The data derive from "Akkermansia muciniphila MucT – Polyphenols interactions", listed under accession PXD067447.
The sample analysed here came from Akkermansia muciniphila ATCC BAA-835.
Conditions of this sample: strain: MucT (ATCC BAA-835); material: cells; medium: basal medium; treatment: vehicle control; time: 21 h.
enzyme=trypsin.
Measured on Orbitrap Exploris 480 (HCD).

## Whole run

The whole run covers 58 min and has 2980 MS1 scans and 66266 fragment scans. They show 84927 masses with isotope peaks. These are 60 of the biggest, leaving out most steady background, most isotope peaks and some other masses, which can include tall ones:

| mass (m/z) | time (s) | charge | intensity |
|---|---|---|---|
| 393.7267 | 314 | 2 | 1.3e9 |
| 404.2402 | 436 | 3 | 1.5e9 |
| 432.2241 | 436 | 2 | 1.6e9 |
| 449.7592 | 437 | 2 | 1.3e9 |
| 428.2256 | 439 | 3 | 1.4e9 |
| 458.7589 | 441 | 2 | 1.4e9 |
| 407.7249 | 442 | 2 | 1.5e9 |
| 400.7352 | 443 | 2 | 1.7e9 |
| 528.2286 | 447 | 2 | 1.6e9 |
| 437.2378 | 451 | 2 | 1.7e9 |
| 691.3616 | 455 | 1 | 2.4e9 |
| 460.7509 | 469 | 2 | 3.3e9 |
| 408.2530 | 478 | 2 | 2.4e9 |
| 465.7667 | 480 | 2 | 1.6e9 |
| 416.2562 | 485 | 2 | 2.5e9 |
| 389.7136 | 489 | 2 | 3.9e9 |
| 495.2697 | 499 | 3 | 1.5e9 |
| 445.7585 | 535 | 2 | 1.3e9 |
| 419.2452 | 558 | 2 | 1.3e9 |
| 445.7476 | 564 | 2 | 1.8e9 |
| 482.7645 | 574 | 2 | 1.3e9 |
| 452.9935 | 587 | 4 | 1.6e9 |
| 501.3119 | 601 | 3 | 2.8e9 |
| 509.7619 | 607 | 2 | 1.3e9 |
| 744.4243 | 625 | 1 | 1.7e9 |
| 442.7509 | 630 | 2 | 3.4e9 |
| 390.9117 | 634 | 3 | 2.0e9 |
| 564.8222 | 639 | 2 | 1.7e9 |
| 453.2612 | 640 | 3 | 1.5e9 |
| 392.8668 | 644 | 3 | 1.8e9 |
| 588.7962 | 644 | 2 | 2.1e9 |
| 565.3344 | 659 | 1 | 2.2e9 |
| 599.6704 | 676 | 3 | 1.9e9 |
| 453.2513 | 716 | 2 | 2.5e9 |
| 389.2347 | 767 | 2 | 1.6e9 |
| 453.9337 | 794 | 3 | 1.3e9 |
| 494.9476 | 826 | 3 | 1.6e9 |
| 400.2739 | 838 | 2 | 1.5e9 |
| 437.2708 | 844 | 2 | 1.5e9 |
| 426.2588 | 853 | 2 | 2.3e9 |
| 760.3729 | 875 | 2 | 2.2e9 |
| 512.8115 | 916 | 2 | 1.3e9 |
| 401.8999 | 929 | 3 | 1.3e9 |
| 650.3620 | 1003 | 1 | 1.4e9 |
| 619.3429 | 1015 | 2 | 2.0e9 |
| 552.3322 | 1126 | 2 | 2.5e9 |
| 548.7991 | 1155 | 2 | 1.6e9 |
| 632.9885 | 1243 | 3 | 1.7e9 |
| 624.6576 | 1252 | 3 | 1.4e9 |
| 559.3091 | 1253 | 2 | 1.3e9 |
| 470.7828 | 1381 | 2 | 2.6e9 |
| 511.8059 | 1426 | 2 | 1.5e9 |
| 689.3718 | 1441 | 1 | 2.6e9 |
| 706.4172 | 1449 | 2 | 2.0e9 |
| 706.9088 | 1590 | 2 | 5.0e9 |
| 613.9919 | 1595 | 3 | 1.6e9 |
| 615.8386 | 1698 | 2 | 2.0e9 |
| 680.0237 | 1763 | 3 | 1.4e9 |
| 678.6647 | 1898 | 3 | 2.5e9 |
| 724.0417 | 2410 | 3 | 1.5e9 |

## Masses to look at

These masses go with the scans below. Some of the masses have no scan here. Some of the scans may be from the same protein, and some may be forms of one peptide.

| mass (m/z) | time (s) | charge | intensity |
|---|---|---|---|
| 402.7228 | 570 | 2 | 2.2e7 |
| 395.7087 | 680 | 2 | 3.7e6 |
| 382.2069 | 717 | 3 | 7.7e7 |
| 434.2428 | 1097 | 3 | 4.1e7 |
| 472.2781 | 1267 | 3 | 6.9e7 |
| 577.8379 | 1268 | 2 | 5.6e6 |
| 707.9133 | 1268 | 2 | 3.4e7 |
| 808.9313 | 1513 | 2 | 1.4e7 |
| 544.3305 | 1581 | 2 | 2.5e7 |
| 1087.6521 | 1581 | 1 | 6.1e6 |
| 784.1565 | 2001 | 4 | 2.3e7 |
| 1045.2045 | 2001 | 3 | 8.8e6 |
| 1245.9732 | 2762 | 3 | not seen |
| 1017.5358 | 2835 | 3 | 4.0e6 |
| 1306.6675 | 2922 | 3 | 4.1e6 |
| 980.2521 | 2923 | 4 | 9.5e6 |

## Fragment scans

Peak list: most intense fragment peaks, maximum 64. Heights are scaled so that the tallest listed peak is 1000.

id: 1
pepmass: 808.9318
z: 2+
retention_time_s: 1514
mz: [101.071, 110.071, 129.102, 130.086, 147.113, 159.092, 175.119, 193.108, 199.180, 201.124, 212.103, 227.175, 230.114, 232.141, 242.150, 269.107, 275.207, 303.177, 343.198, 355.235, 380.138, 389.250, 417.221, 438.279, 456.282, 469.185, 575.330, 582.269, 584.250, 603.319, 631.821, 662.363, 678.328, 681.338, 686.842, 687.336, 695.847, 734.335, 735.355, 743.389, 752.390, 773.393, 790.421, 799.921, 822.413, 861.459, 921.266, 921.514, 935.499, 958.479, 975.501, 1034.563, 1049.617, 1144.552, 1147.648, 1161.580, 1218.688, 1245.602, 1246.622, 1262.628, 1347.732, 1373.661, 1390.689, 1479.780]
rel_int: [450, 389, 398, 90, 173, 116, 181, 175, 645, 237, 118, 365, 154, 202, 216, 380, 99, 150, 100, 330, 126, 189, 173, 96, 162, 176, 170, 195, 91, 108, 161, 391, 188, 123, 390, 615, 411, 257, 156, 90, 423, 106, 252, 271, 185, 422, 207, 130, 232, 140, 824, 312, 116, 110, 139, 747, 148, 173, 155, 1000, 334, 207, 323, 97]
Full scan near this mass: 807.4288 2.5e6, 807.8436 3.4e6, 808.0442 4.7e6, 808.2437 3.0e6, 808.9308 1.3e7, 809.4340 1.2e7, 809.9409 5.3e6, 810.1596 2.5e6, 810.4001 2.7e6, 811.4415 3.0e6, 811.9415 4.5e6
First choice: ILQTWNAQSWNKK
Confidence in the match: 0.99
From: Alpha-2-macroglobulin domain protein (Amuc_1565, B2ULJ9)
Peak annotations: 101.07: immonium Q, 129.10: y1-H2O, 130.09: y1-NH3, 147.11: y1, 159.09: immonium W, 199.18: a2, 212.10: int. QT-H2O, 227.18: b2, 230.11: int. QT, 242.15: int. LQ, 275.21: y2, 343.20: int. LQT, 355.24: b3, 389.25: y3, 456.28: b4, 575.33: y4, 631.82: y10^2, 662.36: y5, 686.84: y11-H2O^2, 687.34: y11-NH3^2, 695.85: y11^2, 743.39: y12-H2O^2, 752.39: y12^2, 773.39: y6-NH3, 790.42: y6, 799.92: parent-H2O^2, 861.46: y7, 958.48: y8-NH3, 975.50: y8, 1144.55: y9-NH3, 1161.58: y9, 1245.60: y10-NH3, 1262.63: y10, 1373.66: y11-NH3, 1390.69: y11

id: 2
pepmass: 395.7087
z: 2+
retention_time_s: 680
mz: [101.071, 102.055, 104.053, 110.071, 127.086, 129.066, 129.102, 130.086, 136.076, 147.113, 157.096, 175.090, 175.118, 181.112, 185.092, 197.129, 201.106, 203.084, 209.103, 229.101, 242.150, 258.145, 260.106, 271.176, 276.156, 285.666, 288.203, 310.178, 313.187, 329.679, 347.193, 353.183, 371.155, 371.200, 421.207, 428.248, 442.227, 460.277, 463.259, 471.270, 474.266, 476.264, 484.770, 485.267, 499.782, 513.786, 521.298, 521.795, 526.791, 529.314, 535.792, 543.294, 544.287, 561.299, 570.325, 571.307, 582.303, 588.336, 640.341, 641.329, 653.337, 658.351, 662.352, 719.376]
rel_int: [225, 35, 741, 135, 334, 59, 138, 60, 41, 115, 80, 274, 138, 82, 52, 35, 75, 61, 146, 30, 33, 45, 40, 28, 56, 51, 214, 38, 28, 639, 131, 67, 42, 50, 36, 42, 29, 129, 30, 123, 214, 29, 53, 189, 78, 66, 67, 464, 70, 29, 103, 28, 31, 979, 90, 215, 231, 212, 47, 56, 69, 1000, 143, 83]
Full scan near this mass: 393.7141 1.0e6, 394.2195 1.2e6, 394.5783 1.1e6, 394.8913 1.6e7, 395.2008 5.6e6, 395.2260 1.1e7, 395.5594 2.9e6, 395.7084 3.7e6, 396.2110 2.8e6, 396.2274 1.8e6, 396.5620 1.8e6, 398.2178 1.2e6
First choice: AMQLAEK
Confidence in the match: 0.90
From: Alpha-2-macroglobulin domain protein (Amuc_1565, B2ULJ9)
Peak annotations: 101.07: immonium Q, 102.06: immonium E, 104.05: immonium M, 129.10: y1-H2O, 130.09: y1-NH3, 147.11: y1, 175.09: a2, 203.08: b2, 258.15: y2-H2O, 276.16: y2, 285.67: y5-H2O^2, 313.19: int. QLA, 347.19: y3, 442.23: int. QLAE, 460.28: y4, 570.33: y5-H2O, 571.31: y5-NH3, 588.34: y5, 719.38: y6

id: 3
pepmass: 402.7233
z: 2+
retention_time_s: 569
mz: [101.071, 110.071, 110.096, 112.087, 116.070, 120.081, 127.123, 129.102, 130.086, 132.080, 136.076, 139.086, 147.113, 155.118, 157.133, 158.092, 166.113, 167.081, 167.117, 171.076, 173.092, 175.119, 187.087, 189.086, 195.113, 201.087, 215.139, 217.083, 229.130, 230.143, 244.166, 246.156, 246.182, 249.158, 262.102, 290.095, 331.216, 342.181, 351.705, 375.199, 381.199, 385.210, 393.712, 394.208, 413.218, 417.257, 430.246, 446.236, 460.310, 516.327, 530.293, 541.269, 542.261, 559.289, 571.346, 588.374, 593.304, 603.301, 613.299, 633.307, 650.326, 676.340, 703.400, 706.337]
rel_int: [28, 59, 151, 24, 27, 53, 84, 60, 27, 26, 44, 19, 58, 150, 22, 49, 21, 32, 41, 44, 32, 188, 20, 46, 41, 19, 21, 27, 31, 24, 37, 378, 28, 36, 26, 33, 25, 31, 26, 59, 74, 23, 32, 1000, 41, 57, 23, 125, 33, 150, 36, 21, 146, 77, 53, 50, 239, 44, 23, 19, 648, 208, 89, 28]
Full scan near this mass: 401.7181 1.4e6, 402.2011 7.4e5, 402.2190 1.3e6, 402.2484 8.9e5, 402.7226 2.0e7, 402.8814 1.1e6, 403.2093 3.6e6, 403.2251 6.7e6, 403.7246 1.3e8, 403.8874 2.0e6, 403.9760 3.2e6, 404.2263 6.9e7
First choice: TDQTIVK
Confidence in the match: 0.90
From: Alpha-2-macroglobulin domain protein (Amuc_1565, B2ULJ9)
Peak annotations: 101.07: immonium Q, 129.10: y1-H2O, 130.09: y1-NH3, 147.11: y1, 189.09: a2, 217.08: b2, 246.18: y2, 460.31: y4, 541.27: b5-H2O, 571.35: y5-NH3, 588.37: y5, 703.40: y6

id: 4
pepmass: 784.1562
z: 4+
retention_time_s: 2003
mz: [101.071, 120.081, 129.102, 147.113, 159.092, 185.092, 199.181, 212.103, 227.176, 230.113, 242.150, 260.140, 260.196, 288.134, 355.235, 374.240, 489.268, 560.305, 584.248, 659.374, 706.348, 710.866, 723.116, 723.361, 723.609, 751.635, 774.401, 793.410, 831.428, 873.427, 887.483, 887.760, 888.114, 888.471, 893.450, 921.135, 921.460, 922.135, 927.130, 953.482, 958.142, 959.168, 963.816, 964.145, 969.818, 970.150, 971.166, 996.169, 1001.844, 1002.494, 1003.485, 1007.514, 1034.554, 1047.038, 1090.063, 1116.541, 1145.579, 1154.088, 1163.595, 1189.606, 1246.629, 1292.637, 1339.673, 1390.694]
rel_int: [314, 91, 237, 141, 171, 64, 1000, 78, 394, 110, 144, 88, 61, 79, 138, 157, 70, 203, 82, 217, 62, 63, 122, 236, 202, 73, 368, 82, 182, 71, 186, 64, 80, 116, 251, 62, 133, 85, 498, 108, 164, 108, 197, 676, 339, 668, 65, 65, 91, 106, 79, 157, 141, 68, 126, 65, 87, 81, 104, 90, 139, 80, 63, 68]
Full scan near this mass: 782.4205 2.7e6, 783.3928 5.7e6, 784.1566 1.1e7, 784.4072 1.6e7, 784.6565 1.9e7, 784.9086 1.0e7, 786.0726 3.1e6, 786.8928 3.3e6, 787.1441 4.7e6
Relative to scan 1, this peptide measures about 1516.75 Da heavier. Recurring here: that scan's b2, b3 and y1.
First choice: ILQTWNAQSWNKKDKEEFLDVADNLK
Confidence in the match: 0.99
From: Alpha-2-macroglobulin domain protein (Amuc_1565, B2ULJ9)
Peak annotations: 101.07: immonium Q, 120.08: immonium F, 129.10: y1-H2O, 147.11: y1, 159.09: immonium W, 199.18: a2, 212.10: int. QT-H2O, 227.18: b2, 230.11: int. QT, 242.15: int. LQ, 260.14: int. TW-CO, 260.20: y2, 288.13: int. TW, 355.24: b3, 374.24: y3, 489.27: y4, 560.31: y5, 659.37: y6, 710.87: y12^2, 774.40: y7, 793.41: y20^3, 831.43: y21^3, 887.48: y8, 893.45: y22^3, 927.13: y23^3, 969.82: y24^3, 970.15: y24^3 13C, 1007.51: y25^3, 1034.55: y9, 1090.06: y18^2, 1145.58: y10-H2O, 1154.09: y19^2, 1163.60: y10, 1189.61: y20^2, 1246.63: y21^2, 1292.64: y11, 1339.67: y22^2

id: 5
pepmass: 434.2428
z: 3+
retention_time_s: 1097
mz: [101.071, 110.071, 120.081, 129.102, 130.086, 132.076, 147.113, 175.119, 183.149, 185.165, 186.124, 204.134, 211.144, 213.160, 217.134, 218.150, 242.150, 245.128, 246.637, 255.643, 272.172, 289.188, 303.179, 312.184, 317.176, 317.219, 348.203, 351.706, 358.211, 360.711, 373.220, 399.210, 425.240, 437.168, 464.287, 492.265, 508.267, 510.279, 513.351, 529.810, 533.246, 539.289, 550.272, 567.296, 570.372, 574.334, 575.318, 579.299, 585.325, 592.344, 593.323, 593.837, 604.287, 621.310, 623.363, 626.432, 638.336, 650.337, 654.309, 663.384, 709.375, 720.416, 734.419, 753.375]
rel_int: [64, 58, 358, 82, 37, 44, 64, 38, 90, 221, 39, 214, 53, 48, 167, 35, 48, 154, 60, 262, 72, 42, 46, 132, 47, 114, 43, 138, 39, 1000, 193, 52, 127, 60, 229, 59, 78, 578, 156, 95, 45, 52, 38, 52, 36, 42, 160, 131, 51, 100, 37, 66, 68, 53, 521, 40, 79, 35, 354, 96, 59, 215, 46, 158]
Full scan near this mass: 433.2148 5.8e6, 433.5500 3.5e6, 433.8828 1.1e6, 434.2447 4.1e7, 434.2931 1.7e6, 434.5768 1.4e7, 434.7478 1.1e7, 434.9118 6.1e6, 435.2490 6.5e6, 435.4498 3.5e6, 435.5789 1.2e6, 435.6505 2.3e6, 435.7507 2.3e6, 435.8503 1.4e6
First choice: NQRPAAAQFLGK
Confidence in the match: 0.99
From: Alpha-2-macroglobulin domain protein (Amuc_1565, B2ULJ9)
Peak annotations: 101.07: immonium Q, 120.08: immonium F, 129.10: y1-H2O, 130.09: y1-NH3, 147.11: y1, 186.12: y2-H2O, 204.13: y2, 317.22: y3, 399.21: b3, 464.29: y4, 529.81: y10^2, 550.27: b5-NH3, 567.30: b5, 575.32: y5-NH3, 585.33: y11-NH3^2, 592.34: y5, 593.84: y11^2, 621.31: b6-NH3, 638.34: b6, 663.38: y6, 709.38: b7, 734.42: y7

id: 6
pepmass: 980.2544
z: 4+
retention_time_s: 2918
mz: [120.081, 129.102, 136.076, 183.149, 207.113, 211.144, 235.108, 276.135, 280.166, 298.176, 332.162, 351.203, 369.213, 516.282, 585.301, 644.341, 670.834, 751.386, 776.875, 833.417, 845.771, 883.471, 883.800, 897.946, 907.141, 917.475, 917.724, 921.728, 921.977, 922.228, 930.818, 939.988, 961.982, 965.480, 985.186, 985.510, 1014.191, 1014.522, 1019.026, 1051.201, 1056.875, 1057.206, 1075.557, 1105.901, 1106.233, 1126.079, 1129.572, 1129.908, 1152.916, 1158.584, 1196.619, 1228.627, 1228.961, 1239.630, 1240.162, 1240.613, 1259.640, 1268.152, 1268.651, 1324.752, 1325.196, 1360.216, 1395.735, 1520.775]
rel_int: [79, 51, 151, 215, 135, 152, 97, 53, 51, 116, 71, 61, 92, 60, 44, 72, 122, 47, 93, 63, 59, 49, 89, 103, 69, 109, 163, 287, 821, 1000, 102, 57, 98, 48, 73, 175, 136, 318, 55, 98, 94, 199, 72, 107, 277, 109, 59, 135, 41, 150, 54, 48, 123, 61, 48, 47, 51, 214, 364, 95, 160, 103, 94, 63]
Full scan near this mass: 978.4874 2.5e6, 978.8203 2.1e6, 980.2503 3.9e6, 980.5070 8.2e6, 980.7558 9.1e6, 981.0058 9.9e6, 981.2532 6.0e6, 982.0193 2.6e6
First choice: YAPLSAFQSYAALGNLTNLKELPDYVSREEASPFR
Confidence in the match: 0.99
From: Alpha-2-macroglobulin domain protein (Amuc_1565, B2ULJ9)
Peak annotations: 120.08: immonium F, 136.08: immonium Y, 207.11: a2, 235.11: b2, 280.17: int. PLS-H2O, 298.18: int. PLS, 332.16: b3, 369.21: int. APLS, 516.28: int. PLSAF, 585.30: b6-H2O, 644.34: int. PLSAFQ, 670.83: y11^2, 776.88: y13^2, 833.42: y14^2, 845.77: y22^3, 883.47: y23^3, 883.80: y23^3 13C, 897.95: y15^2, 907.14: y24^3, 921.73: y33^4, 921.98: y33^4 13C, 922.23: y33^4 13C2, 930.82: y25^3, 961.98: y16^2, 965.48: b9, 985.19: y26^3, 1014.19: y27^3, 1014.52: y27^3 13C, 1056.88: y28^3, 1057.21: y28^3 13C, 1075.56: y18^2, 1105.90: y29^3, 1106.23: y29^3 13C, 1126.08: y19^2, 1129.57: y30^3, 1129.91: y30^3 13C, 1158.58: y31^3, 1228.63: y33^3, 1228.96: y33^3 13C, 1239.63: y21^2, 1259.64: y22-NH3^2, 1268.15: y22^2, 1268.65: y22^2 13C, 1360.22: y24^2, 1395.74: y25^2, 1520.78: y27^2

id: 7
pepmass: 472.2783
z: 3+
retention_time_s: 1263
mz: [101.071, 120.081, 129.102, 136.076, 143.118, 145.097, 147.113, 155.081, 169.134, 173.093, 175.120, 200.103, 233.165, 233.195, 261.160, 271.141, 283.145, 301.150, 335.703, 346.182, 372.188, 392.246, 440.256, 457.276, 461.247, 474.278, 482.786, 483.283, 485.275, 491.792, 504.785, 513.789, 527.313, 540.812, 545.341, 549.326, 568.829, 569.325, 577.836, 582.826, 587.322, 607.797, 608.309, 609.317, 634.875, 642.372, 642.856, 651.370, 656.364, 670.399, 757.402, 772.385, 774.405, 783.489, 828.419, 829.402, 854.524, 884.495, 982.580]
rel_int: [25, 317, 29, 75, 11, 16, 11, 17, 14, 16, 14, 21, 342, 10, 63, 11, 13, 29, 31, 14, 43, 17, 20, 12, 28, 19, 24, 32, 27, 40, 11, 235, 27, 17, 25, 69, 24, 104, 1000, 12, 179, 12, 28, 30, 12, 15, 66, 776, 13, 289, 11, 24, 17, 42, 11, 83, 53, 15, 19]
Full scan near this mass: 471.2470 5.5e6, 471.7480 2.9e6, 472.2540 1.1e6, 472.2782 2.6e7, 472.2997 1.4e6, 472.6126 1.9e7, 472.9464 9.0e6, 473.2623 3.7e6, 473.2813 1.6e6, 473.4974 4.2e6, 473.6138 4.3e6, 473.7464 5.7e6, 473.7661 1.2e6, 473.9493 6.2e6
First choice: FITAQALPVKGNR
Confidence in the match: 0.99
From: Alpha-2-macroglobulin domain protein (Amuc_1565, B2ULJ9)
Peak annotations: 101.07: immonium Q, 120.08: immonium F, 145.10: int. TA-CO, 155.08: int. TA-H2O, 173.09: int. TA, 175.12: y1, 200.10: int. AQ, 233.17: a2, 261.16: b2, 271.14: int. AQA, 301.15: int. TAQ, 335.70: y6^2, 346.18: y3, 372.19: int. TAQA, 392.25: y7^2, 474.28: y4, 483.28: y9-NH3^2, 491.79: y9^2, 527.31: y10^2, 568.83: y11-H2O^2, 569.33: y11-NH3^2, 577.84: y11^2, 670.40: y6, 783.49: y7, 854.52: y8, 982.58: y9

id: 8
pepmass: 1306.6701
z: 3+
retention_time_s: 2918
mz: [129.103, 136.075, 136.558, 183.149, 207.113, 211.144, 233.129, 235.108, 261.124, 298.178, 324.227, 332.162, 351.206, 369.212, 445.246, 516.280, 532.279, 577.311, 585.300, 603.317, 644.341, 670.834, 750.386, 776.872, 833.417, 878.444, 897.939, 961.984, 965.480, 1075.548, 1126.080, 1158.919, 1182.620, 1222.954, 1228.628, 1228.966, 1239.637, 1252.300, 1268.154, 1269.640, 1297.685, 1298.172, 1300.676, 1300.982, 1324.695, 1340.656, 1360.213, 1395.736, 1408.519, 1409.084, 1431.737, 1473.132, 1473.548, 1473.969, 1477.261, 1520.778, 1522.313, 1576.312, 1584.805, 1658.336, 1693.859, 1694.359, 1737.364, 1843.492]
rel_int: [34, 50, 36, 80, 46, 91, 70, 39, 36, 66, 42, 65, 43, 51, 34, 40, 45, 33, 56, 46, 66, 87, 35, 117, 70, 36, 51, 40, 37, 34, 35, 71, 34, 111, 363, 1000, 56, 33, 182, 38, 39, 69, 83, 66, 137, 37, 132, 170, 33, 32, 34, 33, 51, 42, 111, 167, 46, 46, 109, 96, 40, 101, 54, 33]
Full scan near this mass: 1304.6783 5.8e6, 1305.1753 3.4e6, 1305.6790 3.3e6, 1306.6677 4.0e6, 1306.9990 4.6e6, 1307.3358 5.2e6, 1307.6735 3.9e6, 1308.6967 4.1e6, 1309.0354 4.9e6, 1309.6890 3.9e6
The same neutral mass as scan 6, at another charge and at about the same time. The peaks in common include scan 6's y18^2, y19^2, y21^2, y22^2, y24^2, y25^2, y27^2 and y33^3.
First choice: YAPLSAFQSYAALGNLTNLKELPDYVSREEASPFR
Confidence in the match: 0.99
From: Alpha-2-macroglobulin domain protein (Amuc_1565, B2ULJ9)
Peak annotations: 136.08: immonium Y, 183.15: int. PL-CO, 207.11: a2, 211.14: int. PL, 235.11: b2, 298.18: int. PLS, 332.16: b3, 369.21: int. APLS, 445.25: b4, 516.28: int. PLSAF, 532.28: b5, 577.31: y5, 585.30: b6-H2O, 603.32: b6, 644.34: int. PLSAFQ, 670.83: y11^2, 750.39: b7, 776.87: y13^2, 833.42: y14^2, 878.44: b8, 897.94: y15^2, 961.98: y16^2, 965.48: b9, 1075.55: y18^2, 1126.08: y19^2, 1182.62: y20^2, 1228.63: y33^3, 1228.97: y33^3 13C, 1239.64: y21^2, 1268.15: y22^2, 1300.68: parent-H2O^3, 1300.98: parent-NH3^3, 1324.70: y23^2, 1340.66: y11, 1360.21: y24^2, 1395.74: y25^2, 1477.26: y26^2, 1520.78: y27^2, 1576.31: y28-NH3^2, 1584.81: y28^2, 1658.34: y29^2, 1693.86: y30^2, 1694.36: y30^2 13C, 1737.36: y31^2

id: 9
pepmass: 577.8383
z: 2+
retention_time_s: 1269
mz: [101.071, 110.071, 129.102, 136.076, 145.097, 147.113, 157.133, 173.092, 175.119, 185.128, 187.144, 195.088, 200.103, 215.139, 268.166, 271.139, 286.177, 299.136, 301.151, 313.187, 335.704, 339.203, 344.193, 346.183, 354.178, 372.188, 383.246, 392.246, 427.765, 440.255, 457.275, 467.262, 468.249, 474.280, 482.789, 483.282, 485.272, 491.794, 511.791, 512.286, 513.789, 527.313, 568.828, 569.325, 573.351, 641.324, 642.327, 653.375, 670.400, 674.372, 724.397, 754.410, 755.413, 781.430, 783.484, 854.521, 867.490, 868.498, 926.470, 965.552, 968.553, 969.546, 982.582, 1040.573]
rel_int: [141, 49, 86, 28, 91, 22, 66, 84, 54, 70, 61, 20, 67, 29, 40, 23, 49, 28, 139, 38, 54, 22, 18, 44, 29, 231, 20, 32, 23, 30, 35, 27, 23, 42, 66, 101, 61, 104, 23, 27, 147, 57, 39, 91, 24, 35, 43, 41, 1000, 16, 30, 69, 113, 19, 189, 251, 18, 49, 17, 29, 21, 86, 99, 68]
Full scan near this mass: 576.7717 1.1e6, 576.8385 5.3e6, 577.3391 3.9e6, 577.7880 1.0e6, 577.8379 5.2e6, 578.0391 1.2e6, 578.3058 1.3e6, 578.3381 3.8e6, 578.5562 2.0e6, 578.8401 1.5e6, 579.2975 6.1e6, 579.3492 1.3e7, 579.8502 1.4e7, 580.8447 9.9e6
Relative to scan 7, the neutral mass is about 260.15 Da lighter. Recurring here: that scan's y6, y6^2, y7, y7^2, y8, y9, y9^2 and y10^2.
First choice: TAQALPVKGNR
Confidence in the match: 0.99
From: Alpha-2-macroglobulin domain protein (Amuc_1565, B2ULJ9)
Peak annotations: 101.07: immonium Q, 145.10: a2, 157.13: int. AL-CO, 173.09: b2, 175.12: y1, 185.13: int. AL, 200.10: int. AQ, 271.14: int. AQA, 301.15: b3, 313.19: int. QAL, 335.70: y6^2, 344.19: a4, 346.18: y3, 354.18: b4-H2O, 372.19: b4, 392.25: y7^2, 427.77: y8^2, 457.28: a5, 467.26: b5-H2O, 468.25: b5-NH3, 474.28: y4, 483.28: y9-NH3^2, 485.27: b5, 491.79: y9^2, 527.31: y10^2, 568.83: parent-H2O^2, 569.33: parent-NH3^2, 573.35: y5, 653.38: y6-NH3, 670.40: y6, 783.48: y7, 854.52: y8, 965.55: y9-NH3, 982.58: y9

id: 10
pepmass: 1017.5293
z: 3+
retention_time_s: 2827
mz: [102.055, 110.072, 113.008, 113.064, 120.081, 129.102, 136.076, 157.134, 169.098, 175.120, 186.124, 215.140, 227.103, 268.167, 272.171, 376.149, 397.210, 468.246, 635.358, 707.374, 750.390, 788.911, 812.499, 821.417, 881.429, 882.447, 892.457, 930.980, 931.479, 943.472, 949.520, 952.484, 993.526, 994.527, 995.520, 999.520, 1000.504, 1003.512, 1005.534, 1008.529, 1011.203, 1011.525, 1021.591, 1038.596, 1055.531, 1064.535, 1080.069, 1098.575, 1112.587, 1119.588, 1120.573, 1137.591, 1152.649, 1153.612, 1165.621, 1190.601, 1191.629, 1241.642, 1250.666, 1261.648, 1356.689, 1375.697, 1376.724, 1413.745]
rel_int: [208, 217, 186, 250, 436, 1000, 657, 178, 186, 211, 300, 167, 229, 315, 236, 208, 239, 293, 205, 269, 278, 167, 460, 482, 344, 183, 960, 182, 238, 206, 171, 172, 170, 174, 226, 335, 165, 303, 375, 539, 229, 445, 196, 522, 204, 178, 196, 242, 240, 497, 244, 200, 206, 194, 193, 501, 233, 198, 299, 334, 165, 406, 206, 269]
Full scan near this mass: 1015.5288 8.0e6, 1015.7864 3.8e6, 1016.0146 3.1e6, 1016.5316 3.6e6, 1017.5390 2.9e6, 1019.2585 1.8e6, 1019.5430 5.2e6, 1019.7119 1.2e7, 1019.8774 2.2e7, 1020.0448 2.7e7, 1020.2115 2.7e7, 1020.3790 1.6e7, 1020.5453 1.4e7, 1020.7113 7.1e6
First choice: IASAVRITPEPDYYVNAANLAADEFLAR
Confidence in the match: 0.99
From: Alpha-2-macroglobulin domain protein (Amuc_1565, B2ULJ9)
Peak annotations: 102.06: immonium E, 120.08: immonium F, 136.08: immonium Y, 157.13: a2, 175.12: y1, 215.14: int. IT, 227.10: int. PE, 376.15: int. PDY, 635.36: y5, 707.37: b13^2, 750.39: y6, 788.91: b14^2, 812.50: b8, 821.42: y7, 892.46: y8, 930.98: b17^2, 931.48: b17^2 13C, 1005.53: y9, 1011.53: parent-H2O^3, 1038.60: b10, 1080.07: b20^2, 1119.59: y10, 1190.60: y11, 1250.67: b12, 1261.65: y12, 1375.70: y13, 1413.75: b13

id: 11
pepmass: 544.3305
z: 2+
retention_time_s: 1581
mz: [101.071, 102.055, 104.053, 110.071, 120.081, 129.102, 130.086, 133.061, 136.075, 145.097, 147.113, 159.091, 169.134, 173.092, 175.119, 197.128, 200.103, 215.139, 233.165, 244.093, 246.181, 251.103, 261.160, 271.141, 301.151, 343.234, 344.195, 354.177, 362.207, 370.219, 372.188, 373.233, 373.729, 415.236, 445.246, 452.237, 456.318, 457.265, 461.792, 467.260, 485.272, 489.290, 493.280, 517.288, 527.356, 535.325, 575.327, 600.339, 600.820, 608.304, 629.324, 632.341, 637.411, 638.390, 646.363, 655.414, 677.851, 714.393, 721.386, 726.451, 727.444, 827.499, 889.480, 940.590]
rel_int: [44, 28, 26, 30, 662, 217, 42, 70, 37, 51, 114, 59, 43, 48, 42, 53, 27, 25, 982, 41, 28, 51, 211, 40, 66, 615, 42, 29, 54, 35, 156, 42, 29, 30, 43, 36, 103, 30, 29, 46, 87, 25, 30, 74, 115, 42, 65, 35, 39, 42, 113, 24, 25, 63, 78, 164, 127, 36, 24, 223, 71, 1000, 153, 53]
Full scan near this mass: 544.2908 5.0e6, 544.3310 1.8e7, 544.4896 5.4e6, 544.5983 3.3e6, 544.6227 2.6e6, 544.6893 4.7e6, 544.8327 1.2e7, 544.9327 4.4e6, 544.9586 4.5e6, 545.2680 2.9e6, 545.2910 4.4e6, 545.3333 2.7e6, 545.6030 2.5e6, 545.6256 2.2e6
Against scan 7, the neutral mass is about 327.17 Da lighter. Shared peaks include scan 7's b2. Moved by the same mass: scan 7's y4 to 147.11 (y1 here), y6 to 343.23 (y3 here), y7 to 456.32 (y4 here), y8 to 527.36 (y5 here), y9 to 655.41 (y6 here).
First choice: FITAQALPVK
Confidence in the match: 0.99
From: Alpha-2-macroglobulin domain protein (Amuc_1565, B2ULJ9)
Peak annotations: 101.07: immonium Q, 120.08: immonium F, 129.10: y1-H2O, 130.09: y1-NH3, 145.10: int. TA-CO, 147.11: y1, 169.13: int. PV-CO, 173.09: int. TA, 197.13: int. PV, 200.10: int. AQ, 215.14: int. IT, 233.17: a2, 246.18: y2, 261.16: b2, 271.14: int. AQA, 301.15: int. TAQ, 343.23: y3, 344.20: b3-H2O, 362.21: b3, 372.19: int. TAQA, 415.24: b4-H2O, 456.32: y4, 461.79: y9-H2O^2, 527.36: y5, 535.33: parent-H2O^2, 632.34: b6, 638.39: y6-NH3, 655.41: y6, 726.45: y7, 827.50: y8, 940.59: y9
Further peaks fit a co-eluting peptide: DQEQLKPALDAFQK/3 at m/z 544.29, with 244.09: b2, 493.28: y4, 608.30: y5, 721.39: y6, 889.48: y8

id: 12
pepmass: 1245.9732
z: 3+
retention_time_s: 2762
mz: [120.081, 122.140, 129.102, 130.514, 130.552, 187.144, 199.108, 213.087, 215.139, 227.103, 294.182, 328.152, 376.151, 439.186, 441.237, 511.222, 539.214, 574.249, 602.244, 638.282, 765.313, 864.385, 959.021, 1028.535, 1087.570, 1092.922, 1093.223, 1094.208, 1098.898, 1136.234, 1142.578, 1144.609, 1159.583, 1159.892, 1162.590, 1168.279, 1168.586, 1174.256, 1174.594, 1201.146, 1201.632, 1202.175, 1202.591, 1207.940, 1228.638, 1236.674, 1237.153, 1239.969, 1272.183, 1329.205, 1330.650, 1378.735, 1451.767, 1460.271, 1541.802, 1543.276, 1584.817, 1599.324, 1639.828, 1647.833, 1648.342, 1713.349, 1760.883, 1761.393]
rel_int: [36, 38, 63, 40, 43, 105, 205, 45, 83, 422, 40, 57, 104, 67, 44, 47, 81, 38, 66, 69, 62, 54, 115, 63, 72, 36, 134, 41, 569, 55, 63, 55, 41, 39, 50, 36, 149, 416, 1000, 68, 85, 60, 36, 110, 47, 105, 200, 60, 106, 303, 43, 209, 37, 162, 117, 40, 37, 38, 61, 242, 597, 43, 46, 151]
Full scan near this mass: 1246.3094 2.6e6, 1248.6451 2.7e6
First choice: ITPEPDYYVNAANLAADEFLARNQRPAAAQFLGK picked at isotope +1
Confidence in the match: 0.90
From: Alpha-2-macroglobulin domain protein (Amuc_1565, B2ULJ9)
Peak annotations: 120.08: immonium F, 129.10: y1-H2O, 187.14: a2, 215.14: b2, 294.18: b3-H2O, 328.15: int. TPE, 376.15: int. PDY, 439.19: int. PEPD, 441.24: b4, 539.21: int. PDYY, 602.24: int. PEPDY, 638.28: int. PDYYV, 765.31: int. PEPDYY, 959.02: y17^2, 1087.57: y20^2, 1174.26: y32^3, 1174.59: y32^3 13C, 1201.15: y22^2, 1207.94: y33^3, 1236.67: y23^2, 1239.97: parent-NH3^3, 1272.18: y24^2, 1329.21: y25^2, 1330.65: b24-NH3^2, 1378.74: y26^2, 1451.77: y27-NH3^2, 1460.27: y27^2, 1541.80: y28^2, 1599.32: y29^2, 1647.83: y30^2, 1648.34: y30^2 13C, 1760.88: y32^2, 1761.39: y32^2 13C

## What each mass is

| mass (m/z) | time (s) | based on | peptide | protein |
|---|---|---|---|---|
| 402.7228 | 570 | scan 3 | TDQTIVK | Alpha-2-macroglobulin domain protein (B2ULJ9) |
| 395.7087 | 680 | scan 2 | AMQLAEK | Alpha-2-macroglobulin domain protein (B2ULJ9) |
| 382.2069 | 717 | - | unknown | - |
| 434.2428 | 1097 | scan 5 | NQRPAAAQFLGK | Alpha-2-macroglobulin domain protein (B2ULJ9) |
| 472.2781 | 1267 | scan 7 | FITAQALPVKGNR | Alpha-2-macroglobulin domain protein (B2ULJ9) |
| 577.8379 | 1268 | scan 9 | TAQALPVKGNR | Alpha-2-macroglobulin domain protein (B2ULJ9) |
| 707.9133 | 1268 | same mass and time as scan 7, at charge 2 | FITAQALPVKGNR | Alpha-2-macroglobulin domain protein (B2ULJ9) |
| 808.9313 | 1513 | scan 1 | ILQTWNAQSWNKK | Alpha-2-macroglobulin domain protein (B2ULJ9) |
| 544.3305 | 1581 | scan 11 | FITAQALPVK | Alpha-2-macroglobulin domain protein (B2ULJ9) |
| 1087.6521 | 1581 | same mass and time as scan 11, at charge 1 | FITAQALPVK | Alpha-2-macroglobulin domain protein (B2ULJ9) |
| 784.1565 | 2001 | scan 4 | ILQTWNAQSWNKKDKEEFLDVADNLK | Alpha-2-macroglobulin domain protein (B2ULJ9) |
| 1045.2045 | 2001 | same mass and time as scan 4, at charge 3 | ILQTWNAQSWNKKDKEEFLDVADNLK | Alpha-2-macroglobulin domain protein (B2ULJ9) |
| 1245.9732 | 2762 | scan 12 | ITPEPDYYVNAANLAADEFLARNQRPAAAQFLGK picked at isotope +1 | Alpha-2-macroglobulin domain protein (B2ULJ9) |
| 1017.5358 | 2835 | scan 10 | IASAVRITPEPDYYVNAANLAADEFLAR | Alpha-2-macroglobulin domain protein (B2ULJ9) |
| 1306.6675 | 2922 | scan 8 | YAPLSAFQSYAALGNLTNLKELPDYVSREEASPFR | Alpha-2-macroglobulin domain protein (B2ULJ9) |
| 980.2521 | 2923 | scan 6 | YAPLSAFQSYAALGNLTNLKELPDYVSREEASPFR | Alpha-2-macroglobulin domain protein (B2ULJ9) |

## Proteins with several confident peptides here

- Scans 1, 2, 3, 4, 5, 6, 7, 8, 9, 10, 11 and 12: 11 peptides of Alpha-2-macroglobulin domain protein (Amuc_1565, B2ULJ9). These scans cover residues 172-178, 190-237, 335-341 and 364-429 of its 2125 residues.